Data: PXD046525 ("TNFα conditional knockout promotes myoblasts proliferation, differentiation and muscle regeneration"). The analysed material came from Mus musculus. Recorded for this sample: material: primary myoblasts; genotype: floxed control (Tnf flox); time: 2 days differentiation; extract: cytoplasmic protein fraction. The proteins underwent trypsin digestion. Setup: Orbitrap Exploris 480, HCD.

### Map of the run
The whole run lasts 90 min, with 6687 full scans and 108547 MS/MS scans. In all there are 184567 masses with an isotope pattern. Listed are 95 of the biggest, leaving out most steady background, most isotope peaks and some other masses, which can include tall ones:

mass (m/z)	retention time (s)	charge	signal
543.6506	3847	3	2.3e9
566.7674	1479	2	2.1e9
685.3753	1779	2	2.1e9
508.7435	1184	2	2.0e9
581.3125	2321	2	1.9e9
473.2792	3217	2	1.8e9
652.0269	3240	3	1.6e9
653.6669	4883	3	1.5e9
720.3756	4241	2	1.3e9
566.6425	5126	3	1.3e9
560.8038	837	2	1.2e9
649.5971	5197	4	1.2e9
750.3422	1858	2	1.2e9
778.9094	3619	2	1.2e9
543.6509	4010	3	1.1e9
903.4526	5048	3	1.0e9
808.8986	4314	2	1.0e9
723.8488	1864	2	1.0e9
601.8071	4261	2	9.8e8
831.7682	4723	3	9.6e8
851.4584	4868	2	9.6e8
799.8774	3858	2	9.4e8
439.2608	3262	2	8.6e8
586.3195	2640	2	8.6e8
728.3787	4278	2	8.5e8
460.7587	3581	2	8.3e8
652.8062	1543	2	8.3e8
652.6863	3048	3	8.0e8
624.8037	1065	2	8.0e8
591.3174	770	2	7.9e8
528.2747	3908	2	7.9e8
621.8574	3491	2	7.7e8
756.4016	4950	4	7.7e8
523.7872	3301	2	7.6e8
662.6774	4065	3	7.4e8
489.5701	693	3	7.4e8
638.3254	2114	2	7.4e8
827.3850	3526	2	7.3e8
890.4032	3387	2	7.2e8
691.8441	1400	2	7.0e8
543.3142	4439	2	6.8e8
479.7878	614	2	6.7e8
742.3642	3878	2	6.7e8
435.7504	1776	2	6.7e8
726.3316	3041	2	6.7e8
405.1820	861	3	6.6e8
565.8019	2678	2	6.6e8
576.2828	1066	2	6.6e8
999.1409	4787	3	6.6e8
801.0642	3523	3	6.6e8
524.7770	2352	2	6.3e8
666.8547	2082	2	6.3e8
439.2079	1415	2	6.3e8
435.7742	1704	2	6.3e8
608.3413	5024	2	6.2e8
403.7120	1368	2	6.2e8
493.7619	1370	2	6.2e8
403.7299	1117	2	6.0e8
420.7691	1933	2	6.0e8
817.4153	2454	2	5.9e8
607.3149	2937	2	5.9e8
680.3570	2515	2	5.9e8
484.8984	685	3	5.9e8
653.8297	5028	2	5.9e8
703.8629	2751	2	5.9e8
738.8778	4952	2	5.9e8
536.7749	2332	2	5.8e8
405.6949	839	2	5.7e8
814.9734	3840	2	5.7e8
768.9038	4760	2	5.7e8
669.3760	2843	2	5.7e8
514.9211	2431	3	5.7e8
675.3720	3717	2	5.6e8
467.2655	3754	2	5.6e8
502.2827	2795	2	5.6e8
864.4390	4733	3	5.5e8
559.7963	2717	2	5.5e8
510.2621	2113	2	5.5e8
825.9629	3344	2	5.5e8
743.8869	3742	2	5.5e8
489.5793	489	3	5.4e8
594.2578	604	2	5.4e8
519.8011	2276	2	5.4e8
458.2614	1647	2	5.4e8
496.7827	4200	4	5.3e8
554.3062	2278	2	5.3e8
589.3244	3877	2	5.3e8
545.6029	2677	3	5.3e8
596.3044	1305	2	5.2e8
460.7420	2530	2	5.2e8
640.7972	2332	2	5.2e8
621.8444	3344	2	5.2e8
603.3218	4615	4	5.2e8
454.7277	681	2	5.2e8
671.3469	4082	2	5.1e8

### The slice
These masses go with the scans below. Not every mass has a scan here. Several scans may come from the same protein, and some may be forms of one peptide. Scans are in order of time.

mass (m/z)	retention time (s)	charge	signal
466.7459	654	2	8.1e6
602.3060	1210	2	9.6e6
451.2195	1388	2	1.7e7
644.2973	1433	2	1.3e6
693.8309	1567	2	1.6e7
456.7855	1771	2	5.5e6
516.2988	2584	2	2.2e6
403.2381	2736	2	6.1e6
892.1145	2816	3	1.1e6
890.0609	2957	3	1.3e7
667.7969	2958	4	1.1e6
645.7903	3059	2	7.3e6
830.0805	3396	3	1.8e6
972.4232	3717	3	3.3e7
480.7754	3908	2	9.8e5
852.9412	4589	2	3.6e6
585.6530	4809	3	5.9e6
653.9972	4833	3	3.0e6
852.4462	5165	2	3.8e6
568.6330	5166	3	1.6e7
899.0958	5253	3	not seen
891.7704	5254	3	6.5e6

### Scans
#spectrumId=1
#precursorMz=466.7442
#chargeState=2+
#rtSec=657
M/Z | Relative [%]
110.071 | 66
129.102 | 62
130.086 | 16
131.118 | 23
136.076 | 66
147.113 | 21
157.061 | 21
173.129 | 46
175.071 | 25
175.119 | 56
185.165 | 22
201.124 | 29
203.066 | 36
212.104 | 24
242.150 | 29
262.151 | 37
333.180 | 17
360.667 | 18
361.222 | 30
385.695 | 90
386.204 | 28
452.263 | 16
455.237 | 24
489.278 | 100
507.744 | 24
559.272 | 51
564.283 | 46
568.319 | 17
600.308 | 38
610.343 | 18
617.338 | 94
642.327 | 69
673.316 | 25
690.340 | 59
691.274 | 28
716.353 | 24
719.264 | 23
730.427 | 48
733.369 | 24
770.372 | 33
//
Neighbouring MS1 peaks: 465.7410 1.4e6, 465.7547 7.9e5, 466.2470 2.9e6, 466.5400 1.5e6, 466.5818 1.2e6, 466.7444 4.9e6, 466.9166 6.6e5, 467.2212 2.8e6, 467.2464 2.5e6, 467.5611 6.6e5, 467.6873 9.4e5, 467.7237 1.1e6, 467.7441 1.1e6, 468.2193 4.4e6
Interpretation: SDLQQVSR
ID confidence: 99%
Next best: none found
Protein: Ragulator complex protein LAMTOR1 (Lamtor1, Q9CQ22)
Fragment assignments: 175.119 [y1], 262.151 [y2], 361.222 [y3], 489.278 [y4], 617.338 [y5], 730.427 [y6], 203.066 [b2], 600.308 [y5-NH3], 175.071 [a2]

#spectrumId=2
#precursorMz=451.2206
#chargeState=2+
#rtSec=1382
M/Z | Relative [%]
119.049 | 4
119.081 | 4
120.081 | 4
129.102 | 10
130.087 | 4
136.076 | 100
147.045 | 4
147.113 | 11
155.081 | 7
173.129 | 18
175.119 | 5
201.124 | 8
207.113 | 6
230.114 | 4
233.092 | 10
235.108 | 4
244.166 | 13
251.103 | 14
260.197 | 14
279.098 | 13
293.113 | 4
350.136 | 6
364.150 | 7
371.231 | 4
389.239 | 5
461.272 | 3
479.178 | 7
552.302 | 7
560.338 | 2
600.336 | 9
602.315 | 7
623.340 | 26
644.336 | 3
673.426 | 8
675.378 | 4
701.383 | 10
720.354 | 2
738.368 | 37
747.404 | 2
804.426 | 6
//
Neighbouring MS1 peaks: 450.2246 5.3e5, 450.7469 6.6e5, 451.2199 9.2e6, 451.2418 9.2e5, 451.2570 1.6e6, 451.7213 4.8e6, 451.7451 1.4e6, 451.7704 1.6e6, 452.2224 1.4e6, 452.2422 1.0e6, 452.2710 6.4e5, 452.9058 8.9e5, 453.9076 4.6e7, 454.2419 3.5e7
Interpretation: YDAYELK
ID confidence: 99%
Next best: none found
Protein: Annexin A5 (Anxa5, P48036)
Fragment assignments: 147.113 [y1], 260.197 [y2], 389.239 [y3], 552.302 [y4], 623.340 [y5], 738.368 [y6], 279.098 [b2], 350.136 [b3], 129.102 [y1-H2O], 130.087 [y1-NH3], 371.231 [y3-H2O], 720.354 [y6-H2O], 251.103 [a2], 207.113 [int. AY-CO], 235.108 [int. AY], 293.113 [int. YE], 364.150 [int. AYE], 479.178 [int. DAYE], 136.076 [imm(Y)]

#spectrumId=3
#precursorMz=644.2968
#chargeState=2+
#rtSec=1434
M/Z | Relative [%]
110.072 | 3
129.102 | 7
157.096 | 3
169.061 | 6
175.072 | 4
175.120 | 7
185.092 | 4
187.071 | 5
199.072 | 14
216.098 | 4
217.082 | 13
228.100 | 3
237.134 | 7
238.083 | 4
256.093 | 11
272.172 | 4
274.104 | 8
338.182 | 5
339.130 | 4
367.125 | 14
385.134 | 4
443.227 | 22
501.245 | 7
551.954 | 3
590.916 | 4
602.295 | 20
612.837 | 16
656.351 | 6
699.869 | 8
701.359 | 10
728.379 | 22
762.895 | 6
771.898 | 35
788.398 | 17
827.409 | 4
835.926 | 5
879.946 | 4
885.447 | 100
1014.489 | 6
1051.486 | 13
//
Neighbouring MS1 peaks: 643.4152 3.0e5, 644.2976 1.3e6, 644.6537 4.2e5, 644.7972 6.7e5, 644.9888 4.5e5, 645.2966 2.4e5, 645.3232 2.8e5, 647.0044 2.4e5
Interpretation: EGSEPSVTYYR
ID confidence: 99%
Next best: none found
Protein: Cytochrome b5 type B (Cyb5b, Q9CQX2)
Fragment assignments: 175.120 [y1], 338.182 [y2], 501.245 [y3], 602.295 [y4], 701.359 [y5], 788.398 [y6], 885.447 [y7], 443.227 [y7 2+], 1014.489 [y8], 187.071 [b2], 274.104 [b3], 169.061 [b2-H2O], 256.093 [b3-H2O], 385.134 [b4-H2O], 157.096 [int. PS-CO], 185.092 [int. PS], 199.072 [int. SE-H2O], 217.082 [int. SE]

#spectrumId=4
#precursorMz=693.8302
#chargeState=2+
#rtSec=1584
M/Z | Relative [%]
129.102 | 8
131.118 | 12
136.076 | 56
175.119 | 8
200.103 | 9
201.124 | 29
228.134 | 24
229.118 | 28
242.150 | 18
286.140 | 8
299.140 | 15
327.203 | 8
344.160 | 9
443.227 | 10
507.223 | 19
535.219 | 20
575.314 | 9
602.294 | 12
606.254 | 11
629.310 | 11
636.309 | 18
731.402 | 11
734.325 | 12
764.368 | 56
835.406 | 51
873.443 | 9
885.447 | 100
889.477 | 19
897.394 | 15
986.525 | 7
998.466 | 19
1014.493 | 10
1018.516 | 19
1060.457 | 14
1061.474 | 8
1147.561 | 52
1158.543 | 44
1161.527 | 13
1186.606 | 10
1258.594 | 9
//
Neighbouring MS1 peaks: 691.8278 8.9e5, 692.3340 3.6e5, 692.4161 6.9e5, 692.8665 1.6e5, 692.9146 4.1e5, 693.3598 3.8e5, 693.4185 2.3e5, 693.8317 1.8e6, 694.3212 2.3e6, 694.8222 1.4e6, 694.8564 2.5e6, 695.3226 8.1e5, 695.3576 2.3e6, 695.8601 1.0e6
Relative to scan 3, the neutral mass is about 99.07 Da heavier. Shared peaks include scan 3's y1, y4, y7, y7 2+ and y8. Moved by the same mass: that scan's b2 to 286.140 (b3 here).
Interpretation: VEGSEPSVTYYR
ID confidence: 99%
Next best: none found
Protein: Cytochrome b5 type B (Cyb5b, Q9CQX2)
Fragment assignments: 175.119 [y1], 602.294 [y4], 885.447 [y7], 443.227 [y7 2+], 1014.493 [y8], 1158.543 [y10], 229.118 [b2], 286.140 [b3], 201.124 [a2], 136.076 [imm(Y)]

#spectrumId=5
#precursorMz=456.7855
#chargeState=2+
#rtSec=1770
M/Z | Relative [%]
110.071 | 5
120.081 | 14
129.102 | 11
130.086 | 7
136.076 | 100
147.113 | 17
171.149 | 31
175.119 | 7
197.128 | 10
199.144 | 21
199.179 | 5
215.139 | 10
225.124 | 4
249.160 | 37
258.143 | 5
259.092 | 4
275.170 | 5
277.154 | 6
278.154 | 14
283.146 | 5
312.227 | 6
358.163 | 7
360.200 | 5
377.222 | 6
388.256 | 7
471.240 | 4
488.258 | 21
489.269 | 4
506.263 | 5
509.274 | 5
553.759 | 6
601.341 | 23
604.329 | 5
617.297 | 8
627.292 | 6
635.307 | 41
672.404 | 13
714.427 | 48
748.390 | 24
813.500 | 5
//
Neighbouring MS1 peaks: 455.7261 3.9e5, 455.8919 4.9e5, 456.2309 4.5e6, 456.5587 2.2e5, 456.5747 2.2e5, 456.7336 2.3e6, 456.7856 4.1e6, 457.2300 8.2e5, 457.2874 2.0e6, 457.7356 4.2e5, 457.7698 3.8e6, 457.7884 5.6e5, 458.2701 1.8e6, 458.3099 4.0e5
Interpretation: VVLLQANR
ID confidence: 99%
Next best: none found
Protein: Annexin A5 (Anxa5, P48036)
Fragment assignments: 175.119 [y1], 360.200 [y3], 488.258 [y4], 601.341 [y5], 714.427 [y6], 813.500 [y7], 199.144 [b2], 312.227 [b3], 171.149 [a2]

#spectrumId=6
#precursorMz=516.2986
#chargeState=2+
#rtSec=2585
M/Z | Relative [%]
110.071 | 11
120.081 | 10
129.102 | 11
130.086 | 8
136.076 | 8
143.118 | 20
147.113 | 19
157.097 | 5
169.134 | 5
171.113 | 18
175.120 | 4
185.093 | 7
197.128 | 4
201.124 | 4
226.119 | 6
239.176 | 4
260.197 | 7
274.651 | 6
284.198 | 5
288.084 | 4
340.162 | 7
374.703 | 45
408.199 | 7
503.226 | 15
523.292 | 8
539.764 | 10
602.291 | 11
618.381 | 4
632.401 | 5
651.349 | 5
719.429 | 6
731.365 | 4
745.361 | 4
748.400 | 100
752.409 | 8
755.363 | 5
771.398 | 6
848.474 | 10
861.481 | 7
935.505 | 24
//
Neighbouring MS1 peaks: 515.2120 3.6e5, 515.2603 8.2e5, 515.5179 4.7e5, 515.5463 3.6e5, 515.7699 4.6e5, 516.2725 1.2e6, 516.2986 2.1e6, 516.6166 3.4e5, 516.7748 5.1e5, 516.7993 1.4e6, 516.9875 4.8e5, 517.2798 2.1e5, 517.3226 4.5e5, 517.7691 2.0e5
Interpretation: GLIPQNYVK
ID confidence: 98%
Next best: none found
Protein: Rho GTPase-activating protein 10 (Arhgap10, Q6Y5D8)
Fragment assignments: 147.113 [y1], 523.292 [y4], 651.349 [y5], 748.400 [y6], 374.703 [y6 2+], 861.481 [y7], 171.113 [b2], 284.198 [b3], 129.102 [y1-H2O], 130.086 [y1-NH3], 731.365 [y6-NH3], 143.118 [a2], 226.119 [int. PQ], 340.162 [int. PQN], 503.226 [int. PQNY], 602.291 [int. PQNYV], 136.076 [imm(Y)]

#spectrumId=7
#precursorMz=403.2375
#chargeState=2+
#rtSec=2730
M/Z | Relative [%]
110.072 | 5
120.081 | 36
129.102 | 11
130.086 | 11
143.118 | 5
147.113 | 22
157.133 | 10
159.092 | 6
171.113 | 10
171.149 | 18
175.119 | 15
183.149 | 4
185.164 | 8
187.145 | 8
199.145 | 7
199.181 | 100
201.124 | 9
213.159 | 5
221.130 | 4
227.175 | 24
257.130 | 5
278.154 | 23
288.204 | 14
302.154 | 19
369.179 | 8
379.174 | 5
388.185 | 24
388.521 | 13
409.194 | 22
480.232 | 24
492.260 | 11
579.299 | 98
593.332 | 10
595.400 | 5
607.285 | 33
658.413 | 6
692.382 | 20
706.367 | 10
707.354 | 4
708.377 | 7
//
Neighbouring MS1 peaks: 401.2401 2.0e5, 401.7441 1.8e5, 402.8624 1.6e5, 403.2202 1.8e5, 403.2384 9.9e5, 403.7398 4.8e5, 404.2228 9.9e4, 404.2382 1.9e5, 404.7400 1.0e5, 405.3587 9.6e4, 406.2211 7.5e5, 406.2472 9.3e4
Interpretation: LIVAMMK
ID confidence: 99%
Next best: none found
Protein: Annexin A5 (Anxa5, P48036)
Fragment assignments: 147.113 [y1], 278.154 [y2], 409.194 [y3], 480.232 [y4], 579.299 [y5], 692.382 [y6], 227.175 [b2], 129.102 [y1-H2O], 130.086 [y1-NH3], 199.181 [a2], 143.118 [int. VA-CO], 171.113 [int. VA], 185.164 [int. IV-CO], 213.159 [int. IV], 302.154 [int. VAM]

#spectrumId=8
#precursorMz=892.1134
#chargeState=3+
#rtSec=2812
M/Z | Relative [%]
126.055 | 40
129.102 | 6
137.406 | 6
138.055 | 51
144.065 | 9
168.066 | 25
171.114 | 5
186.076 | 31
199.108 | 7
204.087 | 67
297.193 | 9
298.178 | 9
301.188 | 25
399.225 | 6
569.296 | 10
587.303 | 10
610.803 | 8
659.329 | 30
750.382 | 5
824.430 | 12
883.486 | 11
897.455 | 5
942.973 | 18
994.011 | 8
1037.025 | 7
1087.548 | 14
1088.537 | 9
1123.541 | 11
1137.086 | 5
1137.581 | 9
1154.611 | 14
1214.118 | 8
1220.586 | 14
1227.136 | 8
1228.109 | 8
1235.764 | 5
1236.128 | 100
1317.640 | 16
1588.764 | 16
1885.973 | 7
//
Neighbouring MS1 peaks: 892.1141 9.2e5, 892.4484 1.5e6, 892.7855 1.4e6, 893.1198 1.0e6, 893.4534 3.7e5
Interpretation: TPVTSTPAKPSSPPPEFSFNTPGK with O-linked sugar of composition HexNAc1 (+203.079 Da); the site is not settled
ID confidence: 90%
Next best: none found
Protein: Zinc transporter 6 (Slc30a6, Q8BJM5)
Fragment assignments: 301.188 [y3], 750.382 [y7], 897.455 [y8], 1123.541 [y10], 1220.586 [y11], 610.803 [y11 2+], 1317.640 [y12], 659.329 [y12 2+], 1588.764 [y15], 942.973 [y18 2+], 1037.025 [y20 2+], 1087.548 [y21 2+], 1137.086 [y22 2+], 199.108 [b2], 298.178 [b3], 399.225 [b4], 587.303 [b6], 883.486 [b9], 1154.611 [b12], 129.102 [y1-H2O], 569.296 [b6-H2O], 1137.581 [b12-NH3], 171.114 [a2], 138.055 [HexNAc fragment oxonium], 144.065 [HexNAc fragment oxonium], 168.066 [HexNAc-2H2O oxonium], 186.076 [HexNAc-H2O oxonium], 204.087 [HexNAc oxonium], 824.430 [Y0 3+], 1236.128 [Y0 2+], 297.193 [int. PAK]

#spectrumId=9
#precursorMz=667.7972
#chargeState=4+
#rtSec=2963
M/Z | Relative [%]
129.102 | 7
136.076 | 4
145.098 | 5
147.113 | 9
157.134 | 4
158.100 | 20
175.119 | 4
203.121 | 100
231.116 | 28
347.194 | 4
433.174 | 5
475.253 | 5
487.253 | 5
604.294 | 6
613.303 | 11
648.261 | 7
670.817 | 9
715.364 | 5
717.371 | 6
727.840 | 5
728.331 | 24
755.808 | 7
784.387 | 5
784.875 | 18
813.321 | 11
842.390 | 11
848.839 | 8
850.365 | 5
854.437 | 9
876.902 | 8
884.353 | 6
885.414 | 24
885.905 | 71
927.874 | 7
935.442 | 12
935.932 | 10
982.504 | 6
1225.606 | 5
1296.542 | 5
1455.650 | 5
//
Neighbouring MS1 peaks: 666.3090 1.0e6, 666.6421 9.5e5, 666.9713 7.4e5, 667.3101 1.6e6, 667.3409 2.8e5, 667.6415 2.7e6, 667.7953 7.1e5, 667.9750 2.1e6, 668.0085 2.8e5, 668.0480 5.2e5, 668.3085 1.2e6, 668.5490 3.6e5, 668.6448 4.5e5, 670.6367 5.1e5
Interpretation: TASNIIDVSAADSQGMEQHEYMDR
ID confidence: 90%
Next best: none found
Protein: Ragulator complex protein LAMTOR1 (Lamtor1, Q9CQ22)
Fragment assignments: 175.119 [y1], 648.261 [y10 2+], 755.808 [y12 2+], 813.321 [y13 2+], 848.839 [y14 2+], 884.353 [y15 2+], 927.874 [y16 2+], 487.253 [b5], 715.364 [b7], 145.098 [a2], 136.076 [imm(Y)]

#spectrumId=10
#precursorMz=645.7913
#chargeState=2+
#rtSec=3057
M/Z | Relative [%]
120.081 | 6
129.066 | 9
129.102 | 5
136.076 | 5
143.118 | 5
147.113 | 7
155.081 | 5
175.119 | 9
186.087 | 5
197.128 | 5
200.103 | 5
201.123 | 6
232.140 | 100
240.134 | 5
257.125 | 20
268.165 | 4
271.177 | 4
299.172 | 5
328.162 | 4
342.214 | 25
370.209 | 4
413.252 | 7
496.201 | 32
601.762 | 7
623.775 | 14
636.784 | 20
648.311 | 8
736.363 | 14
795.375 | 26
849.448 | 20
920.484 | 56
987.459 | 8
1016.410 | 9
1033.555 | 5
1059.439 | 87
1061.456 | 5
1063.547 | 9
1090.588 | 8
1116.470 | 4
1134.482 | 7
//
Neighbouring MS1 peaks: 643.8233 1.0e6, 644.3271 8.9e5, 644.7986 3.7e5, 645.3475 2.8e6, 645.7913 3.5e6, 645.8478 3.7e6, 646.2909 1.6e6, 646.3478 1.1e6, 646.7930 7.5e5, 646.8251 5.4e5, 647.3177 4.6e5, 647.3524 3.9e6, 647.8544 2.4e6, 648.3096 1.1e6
Interpretation: GTVTDFPGFDGR plus a sodium ion in place of a proton (+21.982 Da), site not determined
ID confidence: 35%
Next best: none found
Protein: Annexin A5 (Anxa5, P48036), if the peptide is right
Fragment assignments: 175.119 [y1], 232.140 [y2], 648.311 [y6], 795.375 [y7], 496.201 [b5], 1059.439 [b10], 1116.470 [b11], 1016.410 [y9-NH3], 240.134 [b3-H2O], 636.784 [precursor-H2O 2+], 155.081 [int. PG], 201.123 [int. TV], 120.081 [imm(F)]

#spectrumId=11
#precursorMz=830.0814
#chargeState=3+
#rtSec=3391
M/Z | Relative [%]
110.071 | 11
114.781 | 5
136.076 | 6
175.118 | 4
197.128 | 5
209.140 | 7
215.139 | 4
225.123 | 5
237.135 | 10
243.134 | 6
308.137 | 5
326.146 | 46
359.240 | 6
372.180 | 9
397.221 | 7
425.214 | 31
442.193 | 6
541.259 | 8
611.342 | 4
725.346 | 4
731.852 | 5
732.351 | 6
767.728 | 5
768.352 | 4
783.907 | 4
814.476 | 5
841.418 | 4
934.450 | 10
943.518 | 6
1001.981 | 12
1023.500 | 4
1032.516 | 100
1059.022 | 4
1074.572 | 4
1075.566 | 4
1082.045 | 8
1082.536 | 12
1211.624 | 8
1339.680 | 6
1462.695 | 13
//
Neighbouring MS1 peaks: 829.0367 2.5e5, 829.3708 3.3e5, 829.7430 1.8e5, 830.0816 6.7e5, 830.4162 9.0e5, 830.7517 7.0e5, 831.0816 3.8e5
Interpretation: STHVPVGEDQVQHMELVQDLAR
ID confidence: 99%
Next best: none found
Protein: Tryptophan--tRNA ligase, mitochondrial (Wars2, Q9CYK1)
Fragment assignments: 175.118 [y1], 359.240 [y3], 814.476 [y7], 943.518 [y8], 1074.572 [y9], 1211.624 [y10], 1339.680 [y11], 783.907 [y13 2+], 841.418 [y14 2+], 934.450 [y16 2+], 1032.516 [y18 2+], 1082.045 [y19 2+], 326.146 [b3], 425.214 [b4], 1023.500 [y18-H2O 2+], 308.137 [b3-H2O], 397.221 [a4], 197.128 [int. VP], 209.140 [int. HV-CO], 215.139 [int. EL-CO], 225.123 [int. EL-H2O], 237.135 [int. HV], 243.134 [int. EL], 110.071 [imm(H)], 1075.566 [y9 isotope]

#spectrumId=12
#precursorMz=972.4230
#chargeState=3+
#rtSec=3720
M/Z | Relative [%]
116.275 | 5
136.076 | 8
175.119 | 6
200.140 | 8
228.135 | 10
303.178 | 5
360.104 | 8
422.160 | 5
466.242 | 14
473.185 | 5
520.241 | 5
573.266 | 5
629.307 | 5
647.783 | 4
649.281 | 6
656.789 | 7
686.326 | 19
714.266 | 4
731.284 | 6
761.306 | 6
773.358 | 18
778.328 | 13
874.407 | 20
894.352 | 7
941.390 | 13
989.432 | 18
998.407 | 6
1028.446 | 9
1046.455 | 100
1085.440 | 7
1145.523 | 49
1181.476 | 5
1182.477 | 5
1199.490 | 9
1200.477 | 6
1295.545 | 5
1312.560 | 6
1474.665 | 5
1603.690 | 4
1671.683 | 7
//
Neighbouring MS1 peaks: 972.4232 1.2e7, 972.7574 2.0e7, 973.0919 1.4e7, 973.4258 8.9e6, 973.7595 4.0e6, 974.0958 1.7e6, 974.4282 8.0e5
Interpretation: QVYEEEYGSNLEDDVVGDTSGYYQR
ID confidence: 99%
Next best: none found
Protein: Annexin A5 (Anxa5, P48036)
Fragment assignments: 175.119 [y1], 303.178 [y2], 466.242 [y3], 629.307 [y4], 686.326 [y5], 773.358 [y6], 874.407 [y7], 989.432 [y8], 1046.455 [y9], 1145.523 [y10], 573.266 [y10 2+], 1603.690 [y14], 228.135 [b2], 520.241 [b4], 649.281 [b5], 778.328 [b6], 941.390 [b7], 998.407 [b8], 1085.440 [b9], 1199.490 [b10], 1312.560 [b11], 1028.446 [y9-H2O], 761.306 [b6-NH3], 1181.476 [b10-H2O], 1295.545 [b11-NH3], 200.140 [a2], 360.104 [int. EDD], 136.076 [imm(Y)], 1182.477 [b10-H2O isotope]

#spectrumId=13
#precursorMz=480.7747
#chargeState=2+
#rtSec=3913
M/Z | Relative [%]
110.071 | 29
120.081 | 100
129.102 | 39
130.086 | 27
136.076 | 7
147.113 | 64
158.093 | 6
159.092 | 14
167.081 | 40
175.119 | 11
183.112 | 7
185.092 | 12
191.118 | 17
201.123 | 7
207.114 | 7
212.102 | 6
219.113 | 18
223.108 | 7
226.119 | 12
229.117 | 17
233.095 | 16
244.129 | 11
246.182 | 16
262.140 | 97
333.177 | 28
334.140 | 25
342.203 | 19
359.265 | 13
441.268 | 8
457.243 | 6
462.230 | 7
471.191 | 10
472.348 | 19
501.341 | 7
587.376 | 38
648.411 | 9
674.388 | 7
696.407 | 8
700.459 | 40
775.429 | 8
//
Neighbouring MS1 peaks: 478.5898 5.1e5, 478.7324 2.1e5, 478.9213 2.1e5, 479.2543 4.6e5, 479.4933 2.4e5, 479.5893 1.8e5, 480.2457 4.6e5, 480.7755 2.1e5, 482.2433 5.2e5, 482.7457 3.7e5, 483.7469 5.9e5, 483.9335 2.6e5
Interpretation: EMLDILVK
ID confidence: 99%
Next best: none found
Protein: Rho GTPase-activating protein 10 (Arhgap10, Q6Y5D8)
Fragment assignments: 147.113 [y1], 246.182 [y2], 359.265 [y3], 472.348 [y4], 587.376 [y5], 700.459 [y6], 129.102 [y1-H2O], 130.086 [y1-NH3], 471.191 [b4-H2O], 233.095 [a2], 342.203 [int. LDI], 441.268 [int. DILV]

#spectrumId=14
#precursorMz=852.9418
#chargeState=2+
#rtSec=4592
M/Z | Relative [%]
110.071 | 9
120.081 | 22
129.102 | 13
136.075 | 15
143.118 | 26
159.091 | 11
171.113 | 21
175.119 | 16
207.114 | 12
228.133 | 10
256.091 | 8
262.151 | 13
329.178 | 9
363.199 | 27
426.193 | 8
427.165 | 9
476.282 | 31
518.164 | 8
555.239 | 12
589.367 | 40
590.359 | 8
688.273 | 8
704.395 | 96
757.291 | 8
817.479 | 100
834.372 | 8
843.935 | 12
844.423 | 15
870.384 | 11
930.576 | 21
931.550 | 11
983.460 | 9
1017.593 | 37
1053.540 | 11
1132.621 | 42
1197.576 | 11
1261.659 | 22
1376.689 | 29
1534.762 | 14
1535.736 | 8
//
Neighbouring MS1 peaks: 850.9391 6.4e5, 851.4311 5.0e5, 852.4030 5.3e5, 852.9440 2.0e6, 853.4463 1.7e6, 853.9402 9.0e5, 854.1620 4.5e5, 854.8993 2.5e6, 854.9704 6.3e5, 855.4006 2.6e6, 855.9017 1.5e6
Interpretation: GLGTDEDSILN(deam)LLTSR
ID confidence: 98%
Next best: none found
Protein: Annexin A5 (Anxa5, P48036)
Fragment assignments: 175.119 [y1], 262.151 [y2], 363.199 [y3], 476.282 [y4], 589.367 [y5], 704.395 [y6], 817.479 [y7], 1017.593 [y9], 1132.621 [y10], 1261.659 [y11], 1376.689 [y12], 1534.762 [y14], 171.113 [b2], 228.133 [b3], 329.178 [b4], 688.273 [b7], 426.193 [b5-H2O], 555.239 [b6-H2O], 757.291 [b8-H2O], 870.384 [b9-H2O], 983.460 [b10-H2O], 143.118 [a2], 843.935 [precursor-H2O 2+], 844.423 [precursor-NH3 2+]

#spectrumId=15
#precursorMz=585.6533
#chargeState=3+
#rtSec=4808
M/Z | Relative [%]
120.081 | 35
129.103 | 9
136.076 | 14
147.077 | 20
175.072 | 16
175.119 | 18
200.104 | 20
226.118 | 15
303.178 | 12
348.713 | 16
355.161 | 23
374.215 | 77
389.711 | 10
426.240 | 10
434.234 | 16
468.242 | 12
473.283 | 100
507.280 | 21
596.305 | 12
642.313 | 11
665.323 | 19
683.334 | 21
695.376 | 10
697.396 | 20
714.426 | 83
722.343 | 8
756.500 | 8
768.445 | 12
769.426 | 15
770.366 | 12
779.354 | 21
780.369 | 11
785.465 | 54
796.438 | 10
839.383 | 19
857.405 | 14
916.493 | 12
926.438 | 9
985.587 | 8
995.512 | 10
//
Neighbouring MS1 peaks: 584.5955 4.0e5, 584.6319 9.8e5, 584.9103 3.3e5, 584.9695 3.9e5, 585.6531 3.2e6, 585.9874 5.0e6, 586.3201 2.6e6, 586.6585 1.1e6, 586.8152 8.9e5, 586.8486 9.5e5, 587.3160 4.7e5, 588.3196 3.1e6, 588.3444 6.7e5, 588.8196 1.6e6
Interpretation: SSPQELGASLAQLVAQR
ID confidence: 99%
Next best: none found
Protein: 6-phosphogluconolactonase (Pgls, Q9CQ60)
Fragment assignments: 175.119 [y1], 303.178 [y2], 374.215 [y3], 473.283 [y4], 714.426 [y6], 785.465 [y7], 985.587 [y9], 175.072 [b2], 642.313 [b6], 770.366 [b8], 857.405 [b9], 697.396 [y6-NH3], 768.445 [y7-NH3], 839.383 [b9-H2O], 147.077 [a2], 200.104 [int. AQ], 226.118 [int. PQ], 355.161 [int. PQE], 596.305 [int. PQELGA]

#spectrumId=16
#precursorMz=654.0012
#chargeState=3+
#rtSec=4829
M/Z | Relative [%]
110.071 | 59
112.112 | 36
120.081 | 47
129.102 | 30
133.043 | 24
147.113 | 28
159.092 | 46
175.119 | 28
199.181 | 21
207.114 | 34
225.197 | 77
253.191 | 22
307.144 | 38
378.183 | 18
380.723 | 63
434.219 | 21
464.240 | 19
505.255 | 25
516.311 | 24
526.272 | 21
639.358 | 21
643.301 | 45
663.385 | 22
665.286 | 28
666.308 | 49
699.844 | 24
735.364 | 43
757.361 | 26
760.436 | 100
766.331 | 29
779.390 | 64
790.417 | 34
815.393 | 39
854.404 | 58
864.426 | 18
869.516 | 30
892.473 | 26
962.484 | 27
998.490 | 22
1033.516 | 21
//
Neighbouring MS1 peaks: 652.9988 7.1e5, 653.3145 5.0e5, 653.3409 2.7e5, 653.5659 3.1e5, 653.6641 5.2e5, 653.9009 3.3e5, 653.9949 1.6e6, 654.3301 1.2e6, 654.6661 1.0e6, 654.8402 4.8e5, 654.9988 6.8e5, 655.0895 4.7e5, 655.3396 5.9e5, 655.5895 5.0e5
Interpretation: VSEHTQLSWILTC(cam)MVR
ID confidence: 90%
Next best: none found
Protein: Tryptophan--tRNA ligase, mitochondrial (Wars2, Q9CYK1)
Fragment assignments: 175.119 [y1], 666.308 [y5], 779.390 [y6], 892.473 [y7], 665.286 [b6-NH3], 864.426 [b8-H2O], 110.071 [imm(H)], 133.043 [imm(C(cam))], 159.092 [imm(W)]

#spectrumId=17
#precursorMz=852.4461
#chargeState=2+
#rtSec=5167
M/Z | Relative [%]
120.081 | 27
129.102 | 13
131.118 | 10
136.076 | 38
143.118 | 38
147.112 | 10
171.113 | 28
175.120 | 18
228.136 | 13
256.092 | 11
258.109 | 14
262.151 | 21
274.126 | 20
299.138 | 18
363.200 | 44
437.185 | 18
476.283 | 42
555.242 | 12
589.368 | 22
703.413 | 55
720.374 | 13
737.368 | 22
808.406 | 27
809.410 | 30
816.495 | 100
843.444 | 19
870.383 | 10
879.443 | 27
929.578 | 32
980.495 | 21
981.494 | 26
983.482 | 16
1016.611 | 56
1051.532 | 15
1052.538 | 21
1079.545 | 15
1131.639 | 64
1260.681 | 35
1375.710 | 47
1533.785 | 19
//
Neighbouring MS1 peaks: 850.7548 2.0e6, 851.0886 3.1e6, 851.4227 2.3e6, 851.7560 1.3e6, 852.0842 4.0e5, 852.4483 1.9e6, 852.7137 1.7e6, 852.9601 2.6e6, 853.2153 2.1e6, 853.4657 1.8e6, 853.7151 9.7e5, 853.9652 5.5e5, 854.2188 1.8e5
Against scan 14, this peptide measures about 0.99 Da lighter. The peaks in common include that scan's b2, b3, y1, y2, y3, y4 and y5. Moved by the same mass: that scan's y6 to 703.413, y7 to 816.495, y9 to 1016.611, y10 to 1131.639, y11 to 1260.681.
Interpretation: GLGTDEDSILNLLTSR
ID confidence: 99%
Next best: none found
Protein: Annexin A5 (Anxa5, P48036)
Fragment assignments: 175.120 [y1], 262.151 [y2], 363.200 [y3], 476.283 [y4], 589.368 [y5], 703.413 [y6], 816.495 [y7], 929.578 [y8], 1016.611 [y9], 1131.639 [y10], 1260.681 [y11], 1375.710 [y12], 1533.785 [y14], 171.113 [b2], 228.136 [b3], 555.242 [b6-H2O], 870.383 [b9-H2O], 143.118 [a2], 843.444 [precursor-H2O 2+]

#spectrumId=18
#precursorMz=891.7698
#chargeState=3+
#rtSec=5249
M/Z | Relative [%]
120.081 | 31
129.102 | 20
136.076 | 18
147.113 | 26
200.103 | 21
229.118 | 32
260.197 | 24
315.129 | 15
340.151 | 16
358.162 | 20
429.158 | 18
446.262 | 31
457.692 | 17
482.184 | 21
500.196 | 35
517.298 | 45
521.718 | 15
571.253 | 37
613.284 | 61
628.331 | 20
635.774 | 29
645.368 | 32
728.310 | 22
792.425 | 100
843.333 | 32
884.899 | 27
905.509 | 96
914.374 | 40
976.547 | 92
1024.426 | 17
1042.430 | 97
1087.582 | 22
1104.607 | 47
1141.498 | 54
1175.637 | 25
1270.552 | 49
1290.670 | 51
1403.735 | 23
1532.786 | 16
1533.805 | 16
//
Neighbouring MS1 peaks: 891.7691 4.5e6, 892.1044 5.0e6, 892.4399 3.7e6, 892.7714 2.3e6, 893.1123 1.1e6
Interpretation: DPDTAIDDAQVELDAQALFQAGELK
ID confidence: 55%
Next best: PDDTAIDDAQVELDAQALFQAGELK (confidence 40%)
Protein: Annexin A5 (Anxa5, P48036), if the peptide is right
Fragment assignments (top candidate): 147.113 [y1], 260.197 [y2], 446.262 [y4], 517.298 [y5], 792.425 [y7], 905.509 [y8], 976.547 [y9], 1104.607 [y10], 1175.637 [y11], 1290.670 [y12], 1403.735 [y13], 1532.786 [y14], 429.158 [b4], 500.196 [b5], 613.284 [b6], 728.310 [b7], 843.333 [b8], 914.374 [b9], 1042.430 [b10], 1141.498 [b11], 1270.552 [b12], 129.102 [y1-H2O], 628.331 [y6-NH3], 1087.582 [y10-NH3], 482.184 [b5-H2O], 1024.426 [b10-H2O], 200.103 [int. AQ], 229.118 [int. ID], 315.129 [int. DAQ], 340.151 [int. ELD-H2O], 358.162 [int. ELD], 120.081 [imm(F)]

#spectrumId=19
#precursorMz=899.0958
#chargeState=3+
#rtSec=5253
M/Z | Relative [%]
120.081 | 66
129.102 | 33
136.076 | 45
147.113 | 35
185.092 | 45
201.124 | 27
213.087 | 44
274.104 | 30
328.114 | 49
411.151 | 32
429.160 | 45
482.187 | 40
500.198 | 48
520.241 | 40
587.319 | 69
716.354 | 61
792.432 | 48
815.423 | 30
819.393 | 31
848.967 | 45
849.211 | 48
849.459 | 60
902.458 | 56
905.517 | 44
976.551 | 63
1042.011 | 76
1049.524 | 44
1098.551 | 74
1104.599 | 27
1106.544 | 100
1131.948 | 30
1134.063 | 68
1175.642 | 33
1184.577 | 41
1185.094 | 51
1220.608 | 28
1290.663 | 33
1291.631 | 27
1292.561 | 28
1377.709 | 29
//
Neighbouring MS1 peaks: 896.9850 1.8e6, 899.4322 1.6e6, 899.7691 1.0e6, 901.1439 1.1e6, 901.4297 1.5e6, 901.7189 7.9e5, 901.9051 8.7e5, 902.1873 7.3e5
Interpretation: DPDTAIDDAQVELDAQALFQAGELK, carrying a sodium ion in place of a proton (+21.982 Da) at an undetermined site
ID confidence: 90%
Next best: none found
Protein: Annexin A5 (Anxa5, P48036)
Fragment assignments: 147.113 [y1], 792.432 [y7], 905.517 [y8], 976.551 [y9], 1104.599 [y10], 1175.642 [y11], 1290.663 [y12], 1042.011 [y19 2+], 1098.551 [y20 2+], 1134.063 [y21 2+], 1184.577 [y22 2+], 213.087 [b2], 328.114 [b3], 429.160 [b4], 500.198 [b5], 129.102 [y1-H2O], 411.151 [b4-H2O], 482.187 [b5-H2O], 185.092 [a2], 120.081 [imm(F)]

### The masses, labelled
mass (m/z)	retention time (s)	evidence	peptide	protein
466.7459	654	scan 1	SDLQQVSR	Lamtor1
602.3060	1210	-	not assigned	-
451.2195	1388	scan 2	YDAYELK	Anxa5
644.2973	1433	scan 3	EGSEPSVTYYR	Cyb5b
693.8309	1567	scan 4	VEGSEPSVTYYR	Cyb5b
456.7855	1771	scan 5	VVLLQANR	Anxa5
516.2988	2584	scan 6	GLIPQNYVK	Arhgap10
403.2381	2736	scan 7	LIVAMMK	Anxa5
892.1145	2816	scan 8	TPVTSTPAKPSSPPPEFSFNTPGK, carrying O-linked sugar of composition HexNAc1 (+203.079 Da) at an undetermined site	Slc30a6
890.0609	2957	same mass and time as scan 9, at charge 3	TASNIIDVSAADSQGMEQHEYMDR	Lamtor1
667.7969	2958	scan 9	TASNIIDVSAADSQGMEQHEYMDR	Lamtor1
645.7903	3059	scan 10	GTVTDFPGFDGR with a sodium ion in place of a proton (+21.982 Da) (unlocalised) (only a guess)	Anxa5, if the peptide is right
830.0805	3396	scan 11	STHVPVGEDQVQHMELVQDLAR	Wars2
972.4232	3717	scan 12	QVYEEEYGSNLEDDVVGDTSGYYQR	Anxa5
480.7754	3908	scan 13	EMLDILVK	Arhgap10
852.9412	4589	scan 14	GLGTDEDSILN(deam)LLTSR	Anxa5
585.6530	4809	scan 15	SSPQELGASLAQLVAQR	Pgls
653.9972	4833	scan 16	VSEHTQLSWILTC(cam)MVR	Wars2
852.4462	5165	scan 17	GLGTDEDSILNLLTSR	Anxa5
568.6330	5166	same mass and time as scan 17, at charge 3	GLGTDEDSILNLLTSR	Anxa5
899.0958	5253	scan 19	DPDTAIDDAQVELDAQALFQAGELK + a sodium ion in place of a proton (+21.982 Da) (site open)	Anxa5
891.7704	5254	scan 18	DPDTAIDDAQVELDAQALFQAGELK (uncertain)	Anxa5, if the peptide is right

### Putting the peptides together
- Scans 1 and 9: 2 peptides of Ragulator complex protein LAMTOR1 (Lamtor1, Q9CQ22). These scans cover residues 61-84 and 127-134 of its 161 residues.
- Scans 2, 5, 7, 12, 14, 17 and 19: 6 peptides of Annexin A5 (Anxa5, P48036). These scans cover residues 28-43, 78-84, 89-95, 125-149 and 152-184 of its 319 residues. Scans 10 and 18 may belong here too.
- Scans 3 and 4: 2 peptides of Cytochrome b5 type B (Cyb5b, Q9CQX2). These scans cover residues 13-24 of its 146 residues.
- Scans 6 and 13: 2 peptides of Rho GTPase-activating protein 10 (Arhgap10, Q6Y5D8). These scans cover residues 508-515 and 776-784 of its 786 residues.
- Scans 11 and 16: 2 peptides of Tryptophan--tRNA ligase, mitochondrial (Wars2, Q9CYK1). These scans cover residues 117-132 and 173-194 of its 360 residues.